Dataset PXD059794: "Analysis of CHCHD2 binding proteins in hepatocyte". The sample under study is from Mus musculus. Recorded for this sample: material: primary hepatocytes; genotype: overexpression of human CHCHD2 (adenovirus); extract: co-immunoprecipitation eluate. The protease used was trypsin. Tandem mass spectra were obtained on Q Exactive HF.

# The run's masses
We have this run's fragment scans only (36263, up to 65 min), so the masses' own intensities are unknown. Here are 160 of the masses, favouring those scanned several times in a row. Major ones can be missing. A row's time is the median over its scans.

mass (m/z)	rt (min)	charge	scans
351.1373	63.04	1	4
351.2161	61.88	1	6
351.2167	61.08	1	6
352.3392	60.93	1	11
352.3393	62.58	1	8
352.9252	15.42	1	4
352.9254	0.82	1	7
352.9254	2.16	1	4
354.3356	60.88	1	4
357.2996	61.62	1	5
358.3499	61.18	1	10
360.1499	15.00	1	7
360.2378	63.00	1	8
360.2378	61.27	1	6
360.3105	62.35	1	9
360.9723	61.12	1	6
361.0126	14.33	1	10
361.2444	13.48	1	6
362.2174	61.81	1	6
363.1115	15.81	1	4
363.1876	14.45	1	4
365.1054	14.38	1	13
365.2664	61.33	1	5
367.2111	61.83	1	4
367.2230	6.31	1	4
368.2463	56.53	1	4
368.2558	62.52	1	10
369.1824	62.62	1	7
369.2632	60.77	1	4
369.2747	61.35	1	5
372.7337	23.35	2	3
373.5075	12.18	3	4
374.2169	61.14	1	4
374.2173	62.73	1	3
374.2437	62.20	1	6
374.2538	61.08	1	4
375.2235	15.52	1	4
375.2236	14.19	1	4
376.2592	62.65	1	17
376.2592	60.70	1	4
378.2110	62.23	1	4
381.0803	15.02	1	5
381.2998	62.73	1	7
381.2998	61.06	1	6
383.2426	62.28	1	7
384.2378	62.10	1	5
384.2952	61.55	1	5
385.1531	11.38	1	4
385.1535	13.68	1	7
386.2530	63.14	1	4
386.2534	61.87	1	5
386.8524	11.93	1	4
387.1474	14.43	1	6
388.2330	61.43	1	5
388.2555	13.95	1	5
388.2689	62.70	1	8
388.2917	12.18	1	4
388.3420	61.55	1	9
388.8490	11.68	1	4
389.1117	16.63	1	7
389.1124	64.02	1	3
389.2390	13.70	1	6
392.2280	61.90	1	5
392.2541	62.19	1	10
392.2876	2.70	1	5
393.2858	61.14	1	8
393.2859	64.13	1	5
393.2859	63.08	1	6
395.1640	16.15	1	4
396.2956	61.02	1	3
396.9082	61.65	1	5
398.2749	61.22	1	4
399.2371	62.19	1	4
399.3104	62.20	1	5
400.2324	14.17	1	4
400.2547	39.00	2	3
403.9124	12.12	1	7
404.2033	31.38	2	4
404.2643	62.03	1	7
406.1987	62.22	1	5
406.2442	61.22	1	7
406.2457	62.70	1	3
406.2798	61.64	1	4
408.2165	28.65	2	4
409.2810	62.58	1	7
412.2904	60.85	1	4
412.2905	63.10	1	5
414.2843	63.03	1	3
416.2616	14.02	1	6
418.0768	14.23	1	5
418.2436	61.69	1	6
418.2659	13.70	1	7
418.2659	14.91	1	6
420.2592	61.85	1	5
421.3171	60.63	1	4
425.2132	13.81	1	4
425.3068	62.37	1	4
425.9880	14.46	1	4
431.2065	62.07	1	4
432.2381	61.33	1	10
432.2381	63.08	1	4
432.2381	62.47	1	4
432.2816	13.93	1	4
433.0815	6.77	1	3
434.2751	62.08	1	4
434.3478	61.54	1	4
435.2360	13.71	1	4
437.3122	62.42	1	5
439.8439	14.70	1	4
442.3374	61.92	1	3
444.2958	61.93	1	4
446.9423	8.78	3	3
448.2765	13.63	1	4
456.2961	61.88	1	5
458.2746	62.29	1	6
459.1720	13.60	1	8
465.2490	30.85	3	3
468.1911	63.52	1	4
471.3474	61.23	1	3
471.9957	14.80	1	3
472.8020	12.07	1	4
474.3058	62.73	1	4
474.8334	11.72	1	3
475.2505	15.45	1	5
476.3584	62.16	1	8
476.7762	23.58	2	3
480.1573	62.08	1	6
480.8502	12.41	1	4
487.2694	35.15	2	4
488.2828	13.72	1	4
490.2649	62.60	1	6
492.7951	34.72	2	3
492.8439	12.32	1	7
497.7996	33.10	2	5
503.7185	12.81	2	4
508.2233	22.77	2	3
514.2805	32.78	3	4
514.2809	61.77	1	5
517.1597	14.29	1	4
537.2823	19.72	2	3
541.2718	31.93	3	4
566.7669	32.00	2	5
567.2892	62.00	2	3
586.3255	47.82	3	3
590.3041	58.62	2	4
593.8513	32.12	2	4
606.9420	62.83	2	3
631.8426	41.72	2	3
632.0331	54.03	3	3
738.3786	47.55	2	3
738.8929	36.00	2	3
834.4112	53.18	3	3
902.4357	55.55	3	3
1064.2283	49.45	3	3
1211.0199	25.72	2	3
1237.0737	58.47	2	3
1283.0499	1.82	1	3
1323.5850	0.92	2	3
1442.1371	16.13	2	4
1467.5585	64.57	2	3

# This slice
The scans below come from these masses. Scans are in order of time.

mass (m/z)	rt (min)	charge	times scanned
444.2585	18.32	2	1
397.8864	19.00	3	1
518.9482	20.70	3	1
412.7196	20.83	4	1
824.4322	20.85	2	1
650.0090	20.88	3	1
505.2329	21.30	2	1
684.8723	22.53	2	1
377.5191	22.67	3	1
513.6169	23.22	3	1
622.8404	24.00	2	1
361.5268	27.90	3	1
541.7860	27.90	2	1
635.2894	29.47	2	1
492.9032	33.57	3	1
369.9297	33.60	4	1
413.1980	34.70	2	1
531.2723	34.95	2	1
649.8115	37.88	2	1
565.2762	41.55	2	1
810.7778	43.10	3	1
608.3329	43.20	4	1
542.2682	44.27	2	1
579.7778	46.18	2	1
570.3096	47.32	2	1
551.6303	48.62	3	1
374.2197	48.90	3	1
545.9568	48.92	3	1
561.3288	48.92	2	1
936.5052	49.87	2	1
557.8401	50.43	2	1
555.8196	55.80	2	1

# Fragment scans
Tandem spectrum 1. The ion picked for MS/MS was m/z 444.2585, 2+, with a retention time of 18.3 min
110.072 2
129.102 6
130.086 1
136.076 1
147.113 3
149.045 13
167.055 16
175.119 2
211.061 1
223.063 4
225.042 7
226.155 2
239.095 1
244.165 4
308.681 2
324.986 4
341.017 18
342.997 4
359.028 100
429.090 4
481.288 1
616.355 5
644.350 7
Peptide: no confident match

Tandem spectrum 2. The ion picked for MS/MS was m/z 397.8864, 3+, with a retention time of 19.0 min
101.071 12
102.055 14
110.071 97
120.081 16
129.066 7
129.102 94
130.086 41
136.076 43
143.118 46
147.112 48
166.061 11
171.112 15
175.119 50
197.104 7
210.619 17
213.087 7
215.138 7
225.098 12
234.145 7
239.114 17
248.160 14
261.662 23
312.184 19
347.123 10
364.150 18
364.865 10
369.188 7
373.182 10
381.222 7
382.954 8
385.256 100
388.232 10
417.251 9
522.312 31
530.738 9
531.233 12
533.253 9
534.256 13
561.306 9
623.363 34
Peptide: VHSHQIELTK
Chance of being right: 60%
Peak identities: 101.071 immonium Q; 102.055 immonium E; 110.071 immonium H; 129.102 y1-H2O; 130.086 y1-NH3; 147.112 y1; 248.160 y2; 364.865 y9+++

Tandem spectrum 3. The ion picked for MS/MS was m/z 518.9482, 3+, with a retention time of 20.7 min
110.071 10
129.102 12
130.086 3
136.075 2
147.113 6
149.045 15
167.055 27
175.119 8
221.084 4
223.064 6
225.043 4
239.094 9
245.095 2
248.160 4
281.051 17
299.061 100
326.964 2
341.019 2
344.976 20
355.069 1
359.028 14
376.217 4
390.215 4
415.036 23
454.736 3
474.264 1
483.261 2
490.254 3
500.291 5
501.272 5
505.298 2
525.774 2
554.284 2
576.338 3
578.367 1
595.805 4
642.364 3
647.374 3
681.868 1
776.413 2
Peptide: KPM[Oxidation]VLGHEAAGTVTK
Chance of being right: 99%
Peak identities: 110.071 immonium H; 129.102 y1-H2O; 130.086 y1-NH3; 147.113 y1; 248.160 y2; 390.215 b7++; 454.736 b8++; 490.254 b9++; 505.298 y5; 525.774 b10++; 554.284 b11++; 576.338 y6; 578.367 b6-CH4SO; 595.805 b12-H2O++; 642.364 b6; 647.374 y7; 776.413 y8

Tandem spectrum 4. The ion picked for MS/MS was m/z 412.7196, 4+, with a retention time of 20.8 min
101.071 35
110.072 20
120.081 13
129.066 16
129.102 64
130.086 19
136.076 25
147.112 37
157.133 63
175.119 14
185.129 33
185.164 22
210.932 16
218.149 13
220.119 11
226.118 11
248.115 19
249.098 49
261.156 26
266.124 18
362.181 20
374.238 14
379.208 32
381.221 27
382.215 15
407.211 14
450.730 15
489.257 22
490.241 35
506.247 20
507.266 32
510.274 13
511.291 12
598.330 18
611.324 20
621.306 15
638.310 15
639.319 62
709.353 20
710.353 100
Peptide: QHLQIQSSQSHLNK
Chance of being right: 99%
Peak identities: 101.071 a1; 110.072 immonium H; 129.102 y1-H2O; 130.086 y1-NH3; 147.112 y1; 248.115 b2-H2O; 249.098 b2-NH3; 261.156 y2; 266.124 b2; 362.181 b3-NH3; 374.238 y3; 379.208 b3; 407.211 y7++; 450.730 y8++; 489.257 b4-H2O; 490.241 b4-NH3; 506.247 y9-NH3++; 507.266 b4; 511.291 y4; 598.330 y5; 709.353 y6-NH3

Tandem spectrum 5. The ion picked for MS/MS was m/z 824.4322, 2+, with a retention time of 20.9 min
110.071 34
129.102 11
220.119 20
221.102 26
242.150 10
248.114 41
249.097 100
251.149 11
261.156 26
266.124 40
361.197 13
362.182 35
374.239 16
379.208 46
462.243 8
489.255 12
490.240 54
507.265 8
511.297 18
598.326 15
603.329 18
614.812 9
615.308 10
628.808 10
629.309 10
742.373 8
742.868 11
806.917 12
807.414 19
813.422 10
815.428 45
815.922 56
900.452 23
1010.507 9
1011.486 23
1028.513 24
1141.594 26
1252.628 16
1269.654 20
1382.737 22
The same neutral mass as scan 4, at another charge and at about the same time. Shared peaks include that scan's b2, b3, b4, y2, y3, y4 and y5.
Peptide: QHLQIQSSQSHLNK
Chance of being right: 99%
Peak identities: 110.071 immonium H; 129.102 y1-H2O; 242.150 internal-LQ; 248.114 b2-H2O; 249.097 b2-NH3; 251.149 internal-HL; 261.156 y2; 266.124 b2; 361.197 b3-H2O; 362.182 b3-NH3; 374.239 y3; 379.208 b3; 489.255 b4-H2O; 490.240 b4-NH3; 507.265 b4; 511.297 y4; 598.326 y5; 603.329 b5-NH3; 628.808 b11-H2O++; 629.309 b11-H2O++ M+1; 742.373 b13-H2O++; 742.868 b13-NH3++; 813.422 y7; 815.428 p-H2O++; 815.922 p-NH3++; 900.452 y8; 1010.507 y9-H2O; 1011.486 y9-NH3; 1028.513 y9; 1141.594 y10; 1252.628 y11-NH3; 1269.654 y11; 1382.737 y12

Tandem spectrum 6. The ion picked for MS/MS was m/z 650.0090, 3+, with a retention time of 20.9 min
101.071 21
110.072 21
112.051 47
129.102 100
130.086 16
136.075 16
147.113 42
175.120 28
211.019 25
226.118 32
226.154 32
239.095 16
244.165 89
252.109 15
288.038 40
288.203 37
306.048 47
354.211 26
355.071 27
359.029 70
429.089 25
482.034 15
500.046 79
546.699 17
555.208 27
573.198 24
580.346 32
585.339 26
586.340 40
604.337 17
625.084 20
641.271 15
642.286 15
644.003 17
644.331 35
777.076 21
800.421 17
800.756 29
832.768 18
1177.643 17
Peptide: QDSSPQKPQEPKPTGVPK
Chance of being right: 60%
Peak identities: 101.071 a1; 129.102 y1-H2O; 130.086 y1-NH3; 147.113 y1; 226.154 y2-H2O; 244.165 y2; 354.211 internal-PQK; 580.346 y6-H2O; 644.003 p-H2O+++; 644.331 p-NH3+++; 1177.643 y11

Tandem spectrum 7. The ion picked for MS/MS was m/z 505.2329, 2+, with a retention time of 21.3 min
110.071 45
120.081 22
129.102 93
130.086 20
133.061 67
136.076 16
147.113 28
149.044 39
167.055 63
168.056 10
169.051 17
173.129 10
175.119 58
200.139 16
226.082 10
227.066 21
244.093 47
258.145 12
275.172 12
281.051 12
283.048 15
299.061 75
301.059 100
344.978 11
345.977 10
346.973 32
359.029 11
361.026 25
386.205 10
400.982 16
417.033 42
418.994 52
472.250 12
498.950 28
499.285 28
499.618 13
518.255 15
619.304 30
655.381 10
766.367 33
Peptide: DQFTDQQK
Chance of being right: 99%
Peak identities: 120.081 immonium F; 129.102 y1-H2O; 130.086 y1-NH3; 147.113 y1; 226.082 b2-H2O; 227.066 b2-NH3; 244.093 b2; 258.145 y2-NH3; 275.172 y2; 386.205 y3-NH3; 518.255 y4; 619.304 y5; 766.367 y6

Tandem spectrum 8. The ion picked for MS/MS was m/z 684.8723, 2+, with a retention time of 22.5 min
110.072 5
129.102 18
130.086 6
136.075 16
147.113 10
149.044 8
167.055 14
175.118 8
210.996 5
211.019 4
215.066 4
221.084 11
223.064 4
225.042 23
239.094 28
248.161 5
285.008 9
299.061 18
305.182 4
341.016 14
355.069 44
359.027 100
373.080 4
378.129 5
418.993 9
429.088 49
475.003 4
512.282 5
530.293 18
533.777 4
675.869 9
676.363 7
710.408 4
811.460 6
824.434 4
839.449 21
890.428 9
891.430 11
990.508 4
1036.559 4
Peptide: RVVHFAEPGAGTK
Chance of being right: 90%
Peak identities: 110.072 immonium H; 129.102 y1-H2O; 130.086 y1-NH3; 147.113 y1; 248.161 y2; 305.182 y3; 512.282 y6-H2O; 530.293 y6; 675.869 p-H2O++; 676.363 p-NH3++; 710.408 b6; 811.460 a7; 839.449 b7

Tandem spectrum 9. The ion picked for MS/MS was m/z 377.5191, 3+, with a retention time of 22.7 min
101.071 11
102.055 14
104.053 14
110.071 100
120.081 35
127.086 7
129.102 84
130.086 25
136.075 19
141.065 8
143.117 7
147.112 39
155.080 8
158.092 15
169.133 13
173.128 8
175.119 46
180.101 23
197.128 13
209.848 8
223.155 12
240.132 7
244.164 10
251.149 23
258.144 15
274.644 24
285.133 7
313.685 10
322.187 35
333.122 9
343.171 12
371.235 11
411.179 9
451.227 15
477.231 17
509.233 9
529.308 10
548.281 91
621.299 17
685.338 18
Peptide: LM[Oxidation]NM[Oxidation]HTPVR
Chance of being right: 50%
Also possible: KAAADDGEEPK, 5%
Peak identities, assuming the first: 104.053 immonium M; 110.071 immonium H; 158.092 y1-NH3; 175.119 y1; 197.128 b2-CH4SO; 371.235 y3; 477.231 y8-CH4SO++; 509.233 y8++

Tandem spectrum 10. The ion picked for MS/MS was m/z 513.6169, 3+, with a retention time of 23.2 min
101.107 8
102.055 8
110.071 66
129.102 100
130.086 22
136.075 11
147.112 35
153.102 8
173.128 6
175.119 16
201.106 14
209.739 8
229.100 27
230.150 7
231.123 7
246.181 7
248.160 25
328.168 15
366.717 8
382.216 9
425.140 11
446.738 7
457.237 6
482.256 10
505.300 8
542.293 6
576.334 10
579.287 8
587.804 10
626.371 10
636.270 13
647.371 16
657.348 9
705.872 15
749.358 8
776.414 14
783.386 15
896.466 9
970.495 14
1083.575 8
Compared with scan 3, the neutral mass is about 15.99 Da lighter. Recurring here: scan 3's y1, y2, y5, y6, y7 and y8. Shifted by that mass, divided by the ion's charge: that scan's b6 to 626.371, b7++ to 382.216, b8++ to 446.738, b9++ to 482.256.
Peptide: KPMVLGHEAAGTVTK
Chance of being right: 99%
Peak identities: 101.107 a1; 102.055 immonium E; 110.071 immonium H; 129.102 y1-H2O; 130.086 y1-NH3; 147.112 y1; 201.106 internal-PM-CO; 229.100 internal-PM; 230.150 y2-H2O; 248.160 y2; 328.168 internal-PMV; 382.216 b7++; 446.738 b8++; 457.237 y9++; 482.256 b9++; 505.300 y5; 542.293 y11++; 576.334 y6; 587.804 b12-H2O++; 626.371 b6; 647.371 y7; 657.348 y13++; 705.872 y14++; 776.414 y8; 970.495 y10; 1083.575 y11

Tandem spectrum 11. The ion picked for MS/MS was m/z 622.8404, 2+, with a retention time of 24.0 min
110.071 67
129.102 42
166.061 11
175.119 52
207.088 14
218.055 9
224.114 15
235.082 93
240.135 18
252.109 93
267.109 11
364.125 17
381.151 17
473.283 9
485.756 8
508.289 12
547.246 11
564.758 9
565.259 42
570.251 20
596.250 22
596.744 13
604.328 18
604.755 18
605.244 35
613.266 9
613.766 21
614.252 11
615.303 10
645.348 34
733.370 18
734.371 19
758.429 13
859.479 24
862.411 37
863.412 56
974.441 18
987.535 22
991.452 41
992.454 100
Peptide: EKQTIHSVFR
Chance of being right: 95%
Peak identities: 110.071 immonium H; 175.119 y1; 240.135 b2-H2O; 485.756 y8-NH3++; 508.289 y4; 645.348 y5; 758.429 y6; 859.479 y7; 987.535 y8
Probably mixed in: NHEEEMNALR, charge 2, m/z 621.78; its peaks: 252.109 b2; 381.151 b3; 473.283 y4; 733.370 y6; 862.411 y7; 991.452 y8

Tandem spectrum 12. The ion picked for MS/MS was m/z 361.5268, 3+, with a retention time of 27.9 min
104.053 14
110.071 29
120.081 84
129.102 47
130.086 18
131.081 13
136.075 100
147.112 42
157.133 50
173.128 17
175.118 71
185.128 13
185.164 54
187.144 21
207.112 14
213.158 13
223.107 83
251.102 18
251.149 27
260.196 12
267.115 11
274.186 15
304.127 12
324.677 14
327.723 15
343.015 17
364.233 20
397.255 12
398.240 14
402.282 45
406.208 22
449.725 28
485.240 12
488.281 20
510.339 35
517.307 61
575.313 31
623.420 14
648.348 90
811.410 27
Peptide: LASYMDKVR
Chance of being right: 99%
Peak identities: 104.053 immonium M; 136.075 immonium Y; 157.133 a2; 175.118 y1; 185.128 b2; 223.107 internal-SY-CO; 251.102 internal-SY; 274.186 y2; 324.677 y5++; 402.282 y3; 406.208 y6++; 449.725 y7++; 485.240 y8++; 517.307 y4; 648.348 y5; 811.410 y6

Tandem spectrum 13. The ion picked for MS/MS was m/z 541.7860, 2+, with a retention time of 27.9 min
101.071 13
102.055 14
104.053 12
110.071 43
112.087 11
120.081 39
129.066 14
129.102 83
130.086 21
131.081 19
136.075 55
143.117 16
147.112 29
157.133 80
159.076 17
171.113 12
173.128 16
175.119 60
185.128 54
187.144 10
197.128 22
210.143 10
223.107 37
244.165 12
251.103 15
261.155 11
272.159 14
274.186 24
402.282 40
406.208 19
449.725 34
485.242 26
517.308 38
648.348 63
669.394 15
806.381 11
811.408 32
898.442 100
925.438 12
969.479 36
The same neutral mass as scan 12, in a different charge state and at about the same time. Recurring here: scan 12's y2, y3, y4, y5, y6, y6++, y7++ and y8++.
Peptide: LASYMDKVR
Chance of being right: 99%
Peak identities: 104.053 immonium M; 112.087 immonium R-NH3; 131.081 internal-AS-CO; 136.075 immonium Y; 157.133 a2; 159.076 internal-AS; 175.119 y1; 185.128 b2; 223.107 internal-SY-CO; 244.165 a3; 251.103 internal-SY; 272.159 b3; 274.186 y2; 402.282 y3; 406.208 y6++; 449.725 y7++; 485.242 y8++; 517.308 y4; 648.348 y5; 811.408 y6; 898.442 y7; 969.479 y8

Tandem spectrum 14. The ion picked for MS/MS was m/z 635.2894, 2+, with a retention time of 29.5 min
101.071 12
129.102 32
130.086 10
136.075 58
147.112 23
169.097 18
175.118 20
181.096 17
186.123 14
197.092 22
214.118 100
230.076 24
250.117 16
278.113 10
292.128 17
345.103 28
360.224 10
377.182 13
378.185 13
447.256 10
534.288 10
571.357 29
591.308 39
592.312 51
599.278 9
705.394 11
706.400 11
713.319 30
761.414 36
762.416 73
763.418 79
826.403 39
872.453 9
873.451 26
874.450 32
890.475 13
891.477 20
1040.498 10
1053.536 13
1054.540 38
Peptide: NDDVINSSSYR
Chance of being right: 99%
Peak identities: 136.075 immonium Y; 175.118 y1; 230.076 b2; 345.103 b3; 599.278 y5; 713.319 y6; 826.403 y7; 1040.498 y9

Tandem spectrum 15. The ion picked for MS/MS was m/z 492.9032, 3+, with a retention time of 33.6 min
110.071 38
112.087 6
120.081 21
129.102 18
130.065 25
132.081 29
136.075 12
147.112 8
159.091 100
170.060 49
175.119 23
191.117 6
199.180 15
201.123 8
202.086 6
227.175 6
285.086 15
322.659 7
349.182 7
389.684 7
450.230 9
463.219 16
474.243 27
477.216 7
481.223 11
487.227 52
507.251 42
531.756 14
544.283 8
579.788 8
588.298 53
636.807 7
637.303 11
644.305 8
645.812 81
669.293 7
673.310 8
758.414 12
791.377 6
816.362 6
Peptide: WDLDRFHGTSSR
Chance of being right: 99%
Peak identities: 110.071 immonium H; 112.087 immonium R-NH3; 120.081 immonium F; 159.091 immonium W; 175.119 y1; 322.659 y6++; 349.182 y3; 450.230 y4; 474.243 y8++; 477.216 b7-NH3++; 487.227 p-NH3+++; 507.251 y5; 531.756 y9++; 579.788 y10-NH3++; 588.298 y10++; 636.807 y11-H2O++; 637.303 y11-NH3++; 644.305 y6; 645.812 y11++; 669.293 b5-NH3; 791.377 y7; 816.362 b6-NH3

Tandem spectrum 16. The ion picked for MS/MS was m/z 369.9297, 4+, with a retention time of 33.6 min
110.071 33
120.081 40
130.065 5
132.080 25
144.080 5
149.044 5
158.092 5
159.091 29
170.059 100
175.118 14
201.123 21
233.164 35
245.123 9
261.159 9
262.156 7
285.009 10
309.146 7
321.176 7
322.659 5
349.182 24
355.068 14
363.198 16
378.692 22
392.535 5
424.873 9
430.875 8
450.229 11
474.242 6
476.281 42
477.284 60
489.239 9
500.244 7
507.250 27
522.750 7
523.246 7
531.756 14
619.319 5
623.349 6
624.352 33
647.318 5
Same neutral mass as scan 15, at another charge and at about the same time. The peaks in common include scan 15's y1, y3, y4, y5, y6++, y8++ and y9++.
Peptide: WDLDRFHGTSSR
Chance of being right: 99%
Peak identities: 110.071 immonium H; 120.081 immonium F; 158.092 y1-NH3; 159.091 immonium W; 175.118 y1; 245.123 y2-NH3; 322.659 y6++; 349.182 y3; 392.535 y10+++; 430.875 y11+++; 450.229 y4; 474.242 y8++; 489.239 y5-H2O; 500.244 internal-DLDR; 507.250 y5; 522.750 y9-H2O++; 523.246 y9-NH3++; 531.756 y9++

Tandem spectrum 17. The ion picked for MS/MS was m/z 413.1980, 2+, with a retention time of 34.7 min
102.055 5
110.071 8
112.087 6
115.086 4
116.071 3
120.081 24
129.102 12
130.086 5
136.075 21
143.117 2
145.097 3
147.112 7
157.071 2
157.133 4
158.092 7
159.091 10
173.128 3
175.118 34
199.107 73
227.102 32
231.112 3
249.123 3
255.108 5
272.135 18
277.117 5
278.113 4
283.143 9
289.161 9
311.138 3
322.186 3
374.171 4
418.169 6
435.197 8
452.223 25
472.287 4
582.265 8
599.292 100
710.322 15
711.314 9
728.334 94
Peptide: unassigned

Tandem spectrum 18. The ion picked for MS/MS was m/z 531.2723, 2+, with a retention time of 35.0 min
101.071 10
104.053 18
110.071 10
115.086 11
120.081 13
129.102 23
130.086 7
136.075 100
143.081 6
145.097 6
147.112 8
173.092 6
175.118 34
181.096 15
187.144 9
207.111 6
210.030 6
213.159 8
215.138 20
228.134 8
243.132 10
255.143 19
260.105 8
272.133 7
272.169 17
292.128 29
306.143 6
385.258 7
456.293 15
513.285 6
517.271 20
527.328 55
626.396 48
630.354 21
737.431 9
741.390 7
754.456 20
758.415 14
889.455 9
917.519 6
Peptide: ATMQILNDR
Chance of being right: 99%
Peak identities: 101.071 immonium Q; 104.053 immonium M; 145.097 a2; 173.092 b2; 175.118 y1; 272.133 y2-H2O; 517.271 y4; 630.354 y5; 741.390 y6-NH3; 758.415 y6; 889.455 y7
Probably mixed in: AAYQVAALPR, charge 2, m/z 530.30; its peaks: 143.081 b2; 272.169 y2; 306.143 b3; 385.258 y3; 456.293 y4; 527.328 y5; 626.396 y6; 754.456 y7; 917.519 y8

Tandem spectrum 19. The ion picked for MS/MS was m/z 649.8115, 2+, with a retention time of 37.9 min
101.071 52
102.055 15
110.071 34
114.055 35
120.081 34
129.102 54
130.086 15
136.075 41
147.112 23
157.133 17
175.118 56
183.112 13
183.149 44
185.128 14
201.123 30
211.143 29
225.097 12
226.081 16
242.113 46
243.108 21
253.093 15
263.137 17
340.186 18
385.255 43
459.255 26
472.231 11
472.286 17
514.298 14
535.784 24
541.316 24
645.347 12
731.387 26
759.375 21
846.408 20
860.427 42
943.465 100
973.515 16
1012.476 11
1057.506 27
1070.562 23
Peptide: [Acetyl]-AQNPSNMEPLR
Chance of being right: 99%
Peak identities: 101.071 immonium Q; 102.055 immonium E; 114.055 b1; 175.118 y1; 242.113 b2; 340.186 internal-EPL; 385.255 y3; 472.231 y8++; 514.298 y4; 759.375 y6; 846.408 y7; 943.465 y8; 1057.506 y9

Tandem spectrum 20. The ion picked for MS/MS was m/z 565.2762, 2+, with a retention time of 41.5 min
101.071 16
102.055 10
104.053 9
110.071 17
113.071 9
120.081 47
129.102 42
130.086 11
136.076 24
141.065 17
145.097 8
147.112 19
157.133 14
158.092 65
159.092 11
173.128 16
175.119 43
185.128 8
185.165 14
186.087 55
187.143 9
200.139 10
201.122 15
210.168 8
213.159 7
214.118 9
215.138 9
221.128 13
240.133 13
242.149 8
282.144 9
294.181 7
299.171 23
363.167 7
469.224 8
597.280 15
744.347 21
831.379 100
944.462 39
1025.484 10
Peptide: NAISFQMYR
Chance of being right: 99%
Peak identities: 101.071 immonium Q; 104.053 immonium M; 120.081 immonium F; 136.076 immonium Y; 157.133 internal-AI-CO; 158.092 a2; 173.128 internal-IS-CO; 175.119 y1; 185.128 internal-AI; 186.087 b2; 201.122 internal-IS; 282.144 b3-NH3; 299.171 b3; 363.167 internal-SFQ; 469.224 y3; 597.280 y4; 744.347 y5; 831.379 y6; 944.462 y7

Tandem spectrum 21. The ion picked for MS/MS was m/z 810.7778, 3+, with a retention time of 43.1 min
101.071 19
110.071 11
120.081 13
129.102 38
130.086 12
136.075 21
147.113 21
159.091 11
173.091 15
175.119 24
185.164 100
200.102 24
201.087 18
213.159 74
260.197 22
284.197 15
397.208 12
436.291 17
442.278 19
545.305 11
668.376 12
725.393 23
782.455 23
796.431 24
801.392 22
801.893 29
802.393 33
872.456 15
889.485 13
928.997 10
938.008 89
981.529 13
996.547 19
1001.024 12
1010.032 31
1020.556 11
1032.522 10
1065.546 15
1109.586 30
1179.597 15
Peptide: LVAQGSPPLKEWQSLAGPHSSKL
Chance of being right: 99%
Peak identities: 101.071 immonium Q; 110.071 immonium H; 159.091 immonium W; 185.164 a2; 200.102 internal-AQ; 213.159 b2; 260.197 y2; 284.197 b3; 436.291 internal-PPLK; 668.376 y6; 725.393 y7; 796.431 y8; 889.485 y16++; 928.997 y17-H2O++; 938.008 y17++; 981.529 y18++; 996.547 y10; 1001.024 y19-H2O++; 1010.032 y19++; 1065.546 y20-NH3++; 1109.586 y21++

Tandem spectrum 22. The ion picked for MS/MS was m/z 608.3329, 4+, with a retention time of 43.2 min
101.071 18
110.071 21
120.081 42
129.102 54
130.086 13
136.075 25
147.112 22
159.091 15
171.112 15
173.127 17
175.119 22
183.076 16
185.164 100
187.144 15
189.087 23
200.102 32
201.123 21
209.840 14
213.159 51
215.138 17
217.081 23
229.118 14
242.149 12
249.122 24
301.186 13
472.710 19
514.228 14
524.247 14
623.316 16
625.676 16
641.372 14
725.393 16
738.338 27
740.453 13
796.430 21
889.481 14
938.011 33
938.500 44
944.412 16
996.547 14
The same neutral mass as scan 21, at another charge and at about the same time. Shared peaks include that scan's b2, y7, y8, y10, y16++ and y17++.
Peptide: LVAQGSPPLKEWQSLAGPHSSKL
Chance of being right: 90%
Peak identities: 101.071 immonium Q; 110.071 immonium H; 159.091 immonium W; 185.164 a2; 213.159 b2; 242.149 internal-LAG; 625.676 y17+++; 725.393 y7; 796.430 y8; 889.481 y16++; 938.011 y17++; 996.547 y10

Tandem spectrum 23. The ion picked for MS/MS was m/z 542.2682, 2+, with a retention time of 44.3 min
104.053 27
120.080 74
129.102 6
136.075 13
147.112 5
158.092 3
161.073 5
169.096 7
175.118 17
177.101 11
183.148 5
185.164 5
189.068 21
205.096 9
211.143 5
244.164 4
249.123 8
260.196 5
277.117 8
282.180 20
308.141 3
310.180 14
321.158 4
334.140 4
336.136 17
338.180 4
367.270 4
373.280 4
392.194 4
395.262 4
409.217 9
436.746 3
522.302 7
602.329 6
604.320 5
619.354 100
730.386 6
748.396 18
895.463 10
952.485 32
Peptide: MGFEPLAYR
Chance of being right: 99%
Peak identities: 104.053 immonium M; 120.080 immonium F; 136.075 immonium Y; 158.092 y1-NH3; 161.073 a2; 175.118 y1; 177.101 internal-GF-CO; 183.148 internal-PL-CO; 189.068 b2; 205.096 internal-GF; 211.143 internal-PL; 249.123 internal-FE-CO; 277.117 internal-FE; 282.180 internal-PLA; 308.141 a3; 310.180 y5++; 321.158 y2-NH3; 334.140 internal-GFE; 336.136 b3; 338.180 y2; 392.194 y3-NH3; 409.217 y3; 522.302 y4; 602.329 y5-NH3; 619.354 y5; 730.386 y6-H2O; 748.396 y6; 895.463 y7; 952.485 y8

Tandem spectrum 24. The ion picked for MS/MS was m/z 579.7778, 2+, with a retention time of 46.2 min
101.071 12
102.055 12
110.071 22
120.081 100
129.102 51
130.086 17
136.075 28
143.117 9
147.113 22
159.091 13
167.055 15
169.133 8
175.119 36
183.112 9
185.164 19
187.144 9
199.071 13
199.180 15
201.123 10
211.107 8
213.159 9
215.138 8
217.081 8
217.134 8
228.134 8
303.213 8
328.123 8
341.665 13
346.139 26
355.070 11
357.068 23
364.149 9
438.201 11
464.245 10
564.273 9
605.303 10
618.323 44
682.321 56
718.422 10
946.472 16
Peptide: ESFLPFSM[Oxidation]GK
Chance of being right: 99%
Peak identities: 102.055 a1; 120.081 immonium F; 129.102 y1-H2O; 130.086 y1-NH3; 147.113 y1; 199.071 b2-H2O; 217.081 b2; 341.665 y6++; 346.139 b3-H2O; 364.149 b3; 438.201 y4; 618.323 y6-CH4SO; 682.321 y6

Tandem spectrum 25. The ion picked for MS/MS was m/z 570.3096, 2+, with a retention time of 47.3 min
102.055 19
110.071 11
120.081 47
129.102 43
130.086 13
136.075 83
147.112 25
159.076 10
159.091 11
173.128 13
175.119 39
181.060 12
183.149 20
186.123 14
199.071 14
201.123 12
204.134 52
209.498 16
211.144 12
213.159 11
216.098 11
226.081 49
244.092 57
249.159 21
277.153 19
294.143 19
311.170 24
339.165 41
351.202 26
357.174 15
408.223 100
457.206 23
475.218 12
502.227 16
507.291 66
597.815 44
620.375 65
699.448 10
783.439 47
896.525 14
Peptide: ENLYLVGFGK
Chance of being right: 99%
Peak identities: 102.055 a1; 120.081 immonium F; 129.102 y1-H2O; 130.086 y1-NH3; 136.075 immonium Y; 147.112 y1; 186.123 y2-H2O; 204.134 y2; 213.159 internal-LV; 216.098 a2; 226.081 b2-H2O; 244.092 b2; 249.159 internal-LY-CO; 277.153 internal-LY; 339.165 b3-H2O; 351.202 y3; 357.174 b3; 408.223 y4; 502.227 b4-H2O; 507.291 y5; 620.375 y6; 783.439 y7; 896.525 y8

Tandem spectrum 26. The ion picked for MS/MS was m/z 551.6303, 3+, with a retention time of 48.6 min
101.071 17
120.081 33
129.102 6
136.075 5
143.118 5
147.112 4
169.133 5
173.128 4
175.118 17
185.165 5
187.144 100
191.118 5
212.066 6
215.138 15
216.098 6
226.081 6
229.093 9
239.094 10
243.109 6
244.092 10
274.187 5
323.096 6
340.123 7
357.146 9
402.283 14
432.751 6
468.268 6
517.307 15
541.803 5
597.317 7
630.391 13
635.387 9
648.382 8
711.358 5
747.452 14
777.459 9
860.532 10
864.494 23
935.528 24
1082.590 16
Peptide: TLNNQFASFIDKVR
Chance of being right: 99%
Peak identities: 101.071 immonium Q; 120.081 immonium F; 175.118 y1; 187.144 a2; 215.138 b2; 229.093 internal-NN; 243.109 internal-NQ; 274.187 y2; 402.283 y3; 432.751 y7++; 468.268 y8++; 517.307 y4; 541.803 y9++; 597.317 y10-NH3++; 630.391 y5; 711.358 y12-NH3++; 777.459 y6; 864.494 y7; 935.528 y8; 1082.590 y9

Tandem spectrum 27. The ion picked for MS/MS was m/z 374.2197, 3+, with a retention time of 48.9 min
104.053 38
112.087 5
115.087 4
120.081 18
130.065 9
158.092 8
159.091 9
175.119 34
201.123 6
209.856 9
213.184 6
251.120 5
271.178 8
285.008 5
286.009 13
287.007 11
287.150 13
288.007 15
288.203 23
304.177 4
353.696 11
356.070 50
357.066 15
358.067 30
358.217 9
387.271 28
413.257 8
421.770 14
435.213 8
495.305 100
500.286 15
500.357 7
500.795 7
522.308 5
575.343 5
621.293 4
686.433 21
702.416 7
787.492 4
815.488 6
Peptide: MFRWLVLR
Chance of being right: 99%
Peak identities: 104.053 immonium M; 112.087 immonium R-NH3; 120.081 immonium F; 158.092 y1-NH3; 159.091 immonium W; 175.119 y1; 251.120 a2; 271.178 y2-NH3; 288.203 y2; 304.177 internal-FR; 387.271 y3; 413.257 y6-NH3++; 421.770 y6++; 435.213 b3; 495.305 y7++; 500.357 y4; 621.293 b4; 686.433 y5

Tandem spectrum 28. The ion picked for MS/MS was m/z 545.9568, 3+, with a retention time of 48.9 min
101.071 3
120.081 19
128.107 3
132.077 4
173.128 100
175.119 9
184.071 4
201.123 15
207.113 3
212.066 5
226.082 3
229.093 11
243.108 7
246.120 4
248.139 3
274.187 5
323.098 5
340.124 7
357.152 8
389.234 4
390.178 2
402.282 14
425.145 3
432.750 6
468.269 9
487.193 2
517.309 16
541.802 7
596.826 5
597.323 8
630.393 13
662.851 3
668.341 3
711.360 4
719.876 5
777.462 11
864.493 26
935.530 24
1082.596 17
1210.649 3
Peptide: no peptide assigned

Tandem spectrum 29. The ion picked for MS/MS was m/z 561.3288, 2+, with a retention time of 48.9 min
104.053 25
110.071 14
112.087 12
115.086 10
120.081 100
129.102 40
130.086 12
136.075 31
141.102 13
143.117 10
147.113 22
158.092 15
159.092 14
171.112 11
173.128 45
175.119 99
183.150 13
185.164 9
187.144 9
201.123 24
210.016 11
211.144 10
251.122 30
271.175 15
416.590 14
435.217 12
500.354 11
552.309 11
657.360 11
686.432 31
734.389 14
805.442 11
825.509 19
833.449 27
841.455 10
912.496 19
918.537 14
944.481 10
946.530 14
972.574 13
Peptide: MFRWLVLR with an M+1 precursor
Chance of being right: 99%
Peak identities: 104.053 immonium M; 112.087 immonium R-NH3; 120.081 immonium F; 158.092 y1-NH3; 159.092 immonium W; 175.119 y1; 251.122 a2; 271.175 y2-NH3; 435.217 b3; 500.354 y4; 552.309 p-NH3++; 686.432 y5; 825.509 y6-NH3; 833.449 b6; 918.537 a7; 946.530 b7; 972.574 y7-NH3

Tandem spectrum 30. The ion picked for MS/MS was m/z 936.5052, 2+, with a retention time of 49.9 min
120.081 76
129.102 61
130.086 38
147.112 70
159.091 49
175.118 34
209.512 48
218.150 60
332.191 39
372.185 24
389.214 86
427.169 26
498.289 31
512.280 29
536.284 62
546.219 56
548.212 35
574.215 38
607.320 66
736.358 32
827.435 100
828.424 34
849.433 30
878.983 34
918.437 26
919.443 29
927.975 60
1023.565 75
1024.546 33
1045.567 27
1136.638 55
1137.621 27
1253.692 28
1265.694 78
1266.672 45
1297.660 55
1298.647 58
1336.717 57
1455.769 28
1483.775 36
Peptide: DRLLQSNPVLEAFGNAK
Chance of being right: 99%
Peak identities: 120.081 immonium F; 129.102 y1-H2O; 130.086 y1-NH3; 147.112 y1; 218.150 y2; 332.191 y3; 372.185 y4-NH3; 389.214 y4; 512.280 b9++; 536.284 y5; 607.320 y6; 736.358 y7; 827.435 b7; 849.433 y8; 878.983 y16++; 927.975 p-NH3++; 1023.565 b9; 1045.567 y10; 1136.638 b10; 1265.694 b11; 1336.717 b12; 1483.775 b13

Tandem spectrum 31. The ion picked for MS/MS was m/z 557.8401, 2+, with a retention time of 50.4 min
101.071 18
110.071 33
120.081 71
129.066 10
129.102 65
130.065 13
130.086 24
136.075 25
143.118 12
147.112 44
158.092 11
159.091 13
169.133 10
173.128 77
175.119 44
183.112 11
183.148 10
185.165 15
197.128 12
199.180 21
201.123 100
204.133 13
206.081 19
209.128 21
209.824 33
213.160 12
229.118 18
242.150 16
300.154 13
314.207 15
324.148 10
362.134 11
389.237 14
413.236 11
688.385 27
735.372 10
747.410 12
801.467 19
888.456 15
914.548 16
Peptide: SILIGEILEK
Chance of being right: 90%
Peak identities: 129.102 y1-H2O; 130.086 y1-NH3; 147.112 y1; 173.128 a2; 183.112 b2-H2O; 201.123 b2; 300.154 internal-IGE; 314.207 b3; 389.237 y3; 413.236 internal-LIGE; 688.385 y6; 801.467 y7; 914.548 y8

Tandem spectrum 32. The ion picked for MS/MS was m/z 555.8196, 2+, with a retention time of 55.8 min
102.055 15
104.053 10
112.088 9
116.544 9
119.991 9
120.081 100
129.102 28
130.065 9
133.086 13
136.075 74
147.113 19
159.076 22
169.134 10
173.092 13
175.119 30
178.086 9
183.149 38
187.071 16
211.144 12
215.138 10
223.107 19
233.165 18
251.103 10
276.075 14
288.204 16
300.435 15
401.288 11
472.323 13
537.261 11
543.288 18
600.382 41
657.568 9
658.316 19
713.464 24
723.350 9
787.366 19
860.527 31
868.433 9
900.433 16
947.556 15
Peptide: YSFIQALIR
Chance of being right: 99%
Peak identities: 112.088 immonium R-NH3; 120.081 immonium F; 136.075 immonium Y; 175.119 y1; 223.107 a2; 251.103 b2; 288.204 y2; 401.288 y3; 472.323 y4; 600.382 y5; 713.464 y6; 860.527 y7; 947.556 y8

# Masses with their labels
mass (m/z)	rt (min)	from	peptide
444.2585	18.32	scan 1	not assigned
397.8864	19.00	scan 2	VHSHQIELTK (uncertain)
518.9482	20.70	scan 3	KPM[Oxidation]VLGHEAAGTVTK
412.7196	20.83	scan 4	QHLQIQSSQSHLNK
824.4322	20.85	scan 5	QHLQIQSSQSHLNK
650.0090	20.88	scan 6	QDSSPQKPQEPKPTGVPK (uncertain)
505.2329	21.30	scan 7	DQFTDQQK
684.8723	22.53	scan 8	RVVHFAEPGAGTK
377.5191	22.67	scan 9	LM[Oxidation]NM[Oxidation]HTPVR (uncertain)
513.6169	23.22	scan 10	KPMVLGHEAAGTVTK
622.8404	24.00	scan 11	EKQTIHSVFR
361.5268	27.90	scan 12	LASYMDKVR
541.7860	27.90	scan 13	LASYMDKVR
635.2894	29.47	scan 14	NDDVINSSSYR
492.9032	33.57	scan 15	WDLDRFHGTSSR
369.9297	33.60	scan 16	WDLDRFHGTSSR
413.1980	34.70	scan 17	not assigned
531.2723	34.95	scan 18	ATMQILNDR
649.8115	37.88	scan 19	[Acetyl]-AQNPSNMEPLR
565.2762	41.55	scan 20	NAISFQMYR
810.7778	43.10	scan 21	LVAQGSPPLKEWQSLAGPHSSKL
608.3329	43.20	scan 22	LVAQGSPPLKEWQSLAGPHSSKL
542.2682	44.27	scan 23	MGFEPLAYR
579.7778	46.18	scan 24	ESFLPFSM[Oxidation]GK
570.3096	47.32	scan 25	ENLYLVGFGK
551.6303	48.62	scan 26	TLNNQFASFIDKVR
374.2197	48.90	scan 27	MFRWLVLR
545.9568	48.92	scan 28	not assigned
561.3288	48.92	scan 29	MFRWLVLR with an M+1 precursor
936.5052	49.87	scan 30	DRLLQSNPVLEAFGNAK
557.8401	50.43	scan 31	SILIGEILEK
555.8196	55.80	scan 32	YSFIQALIR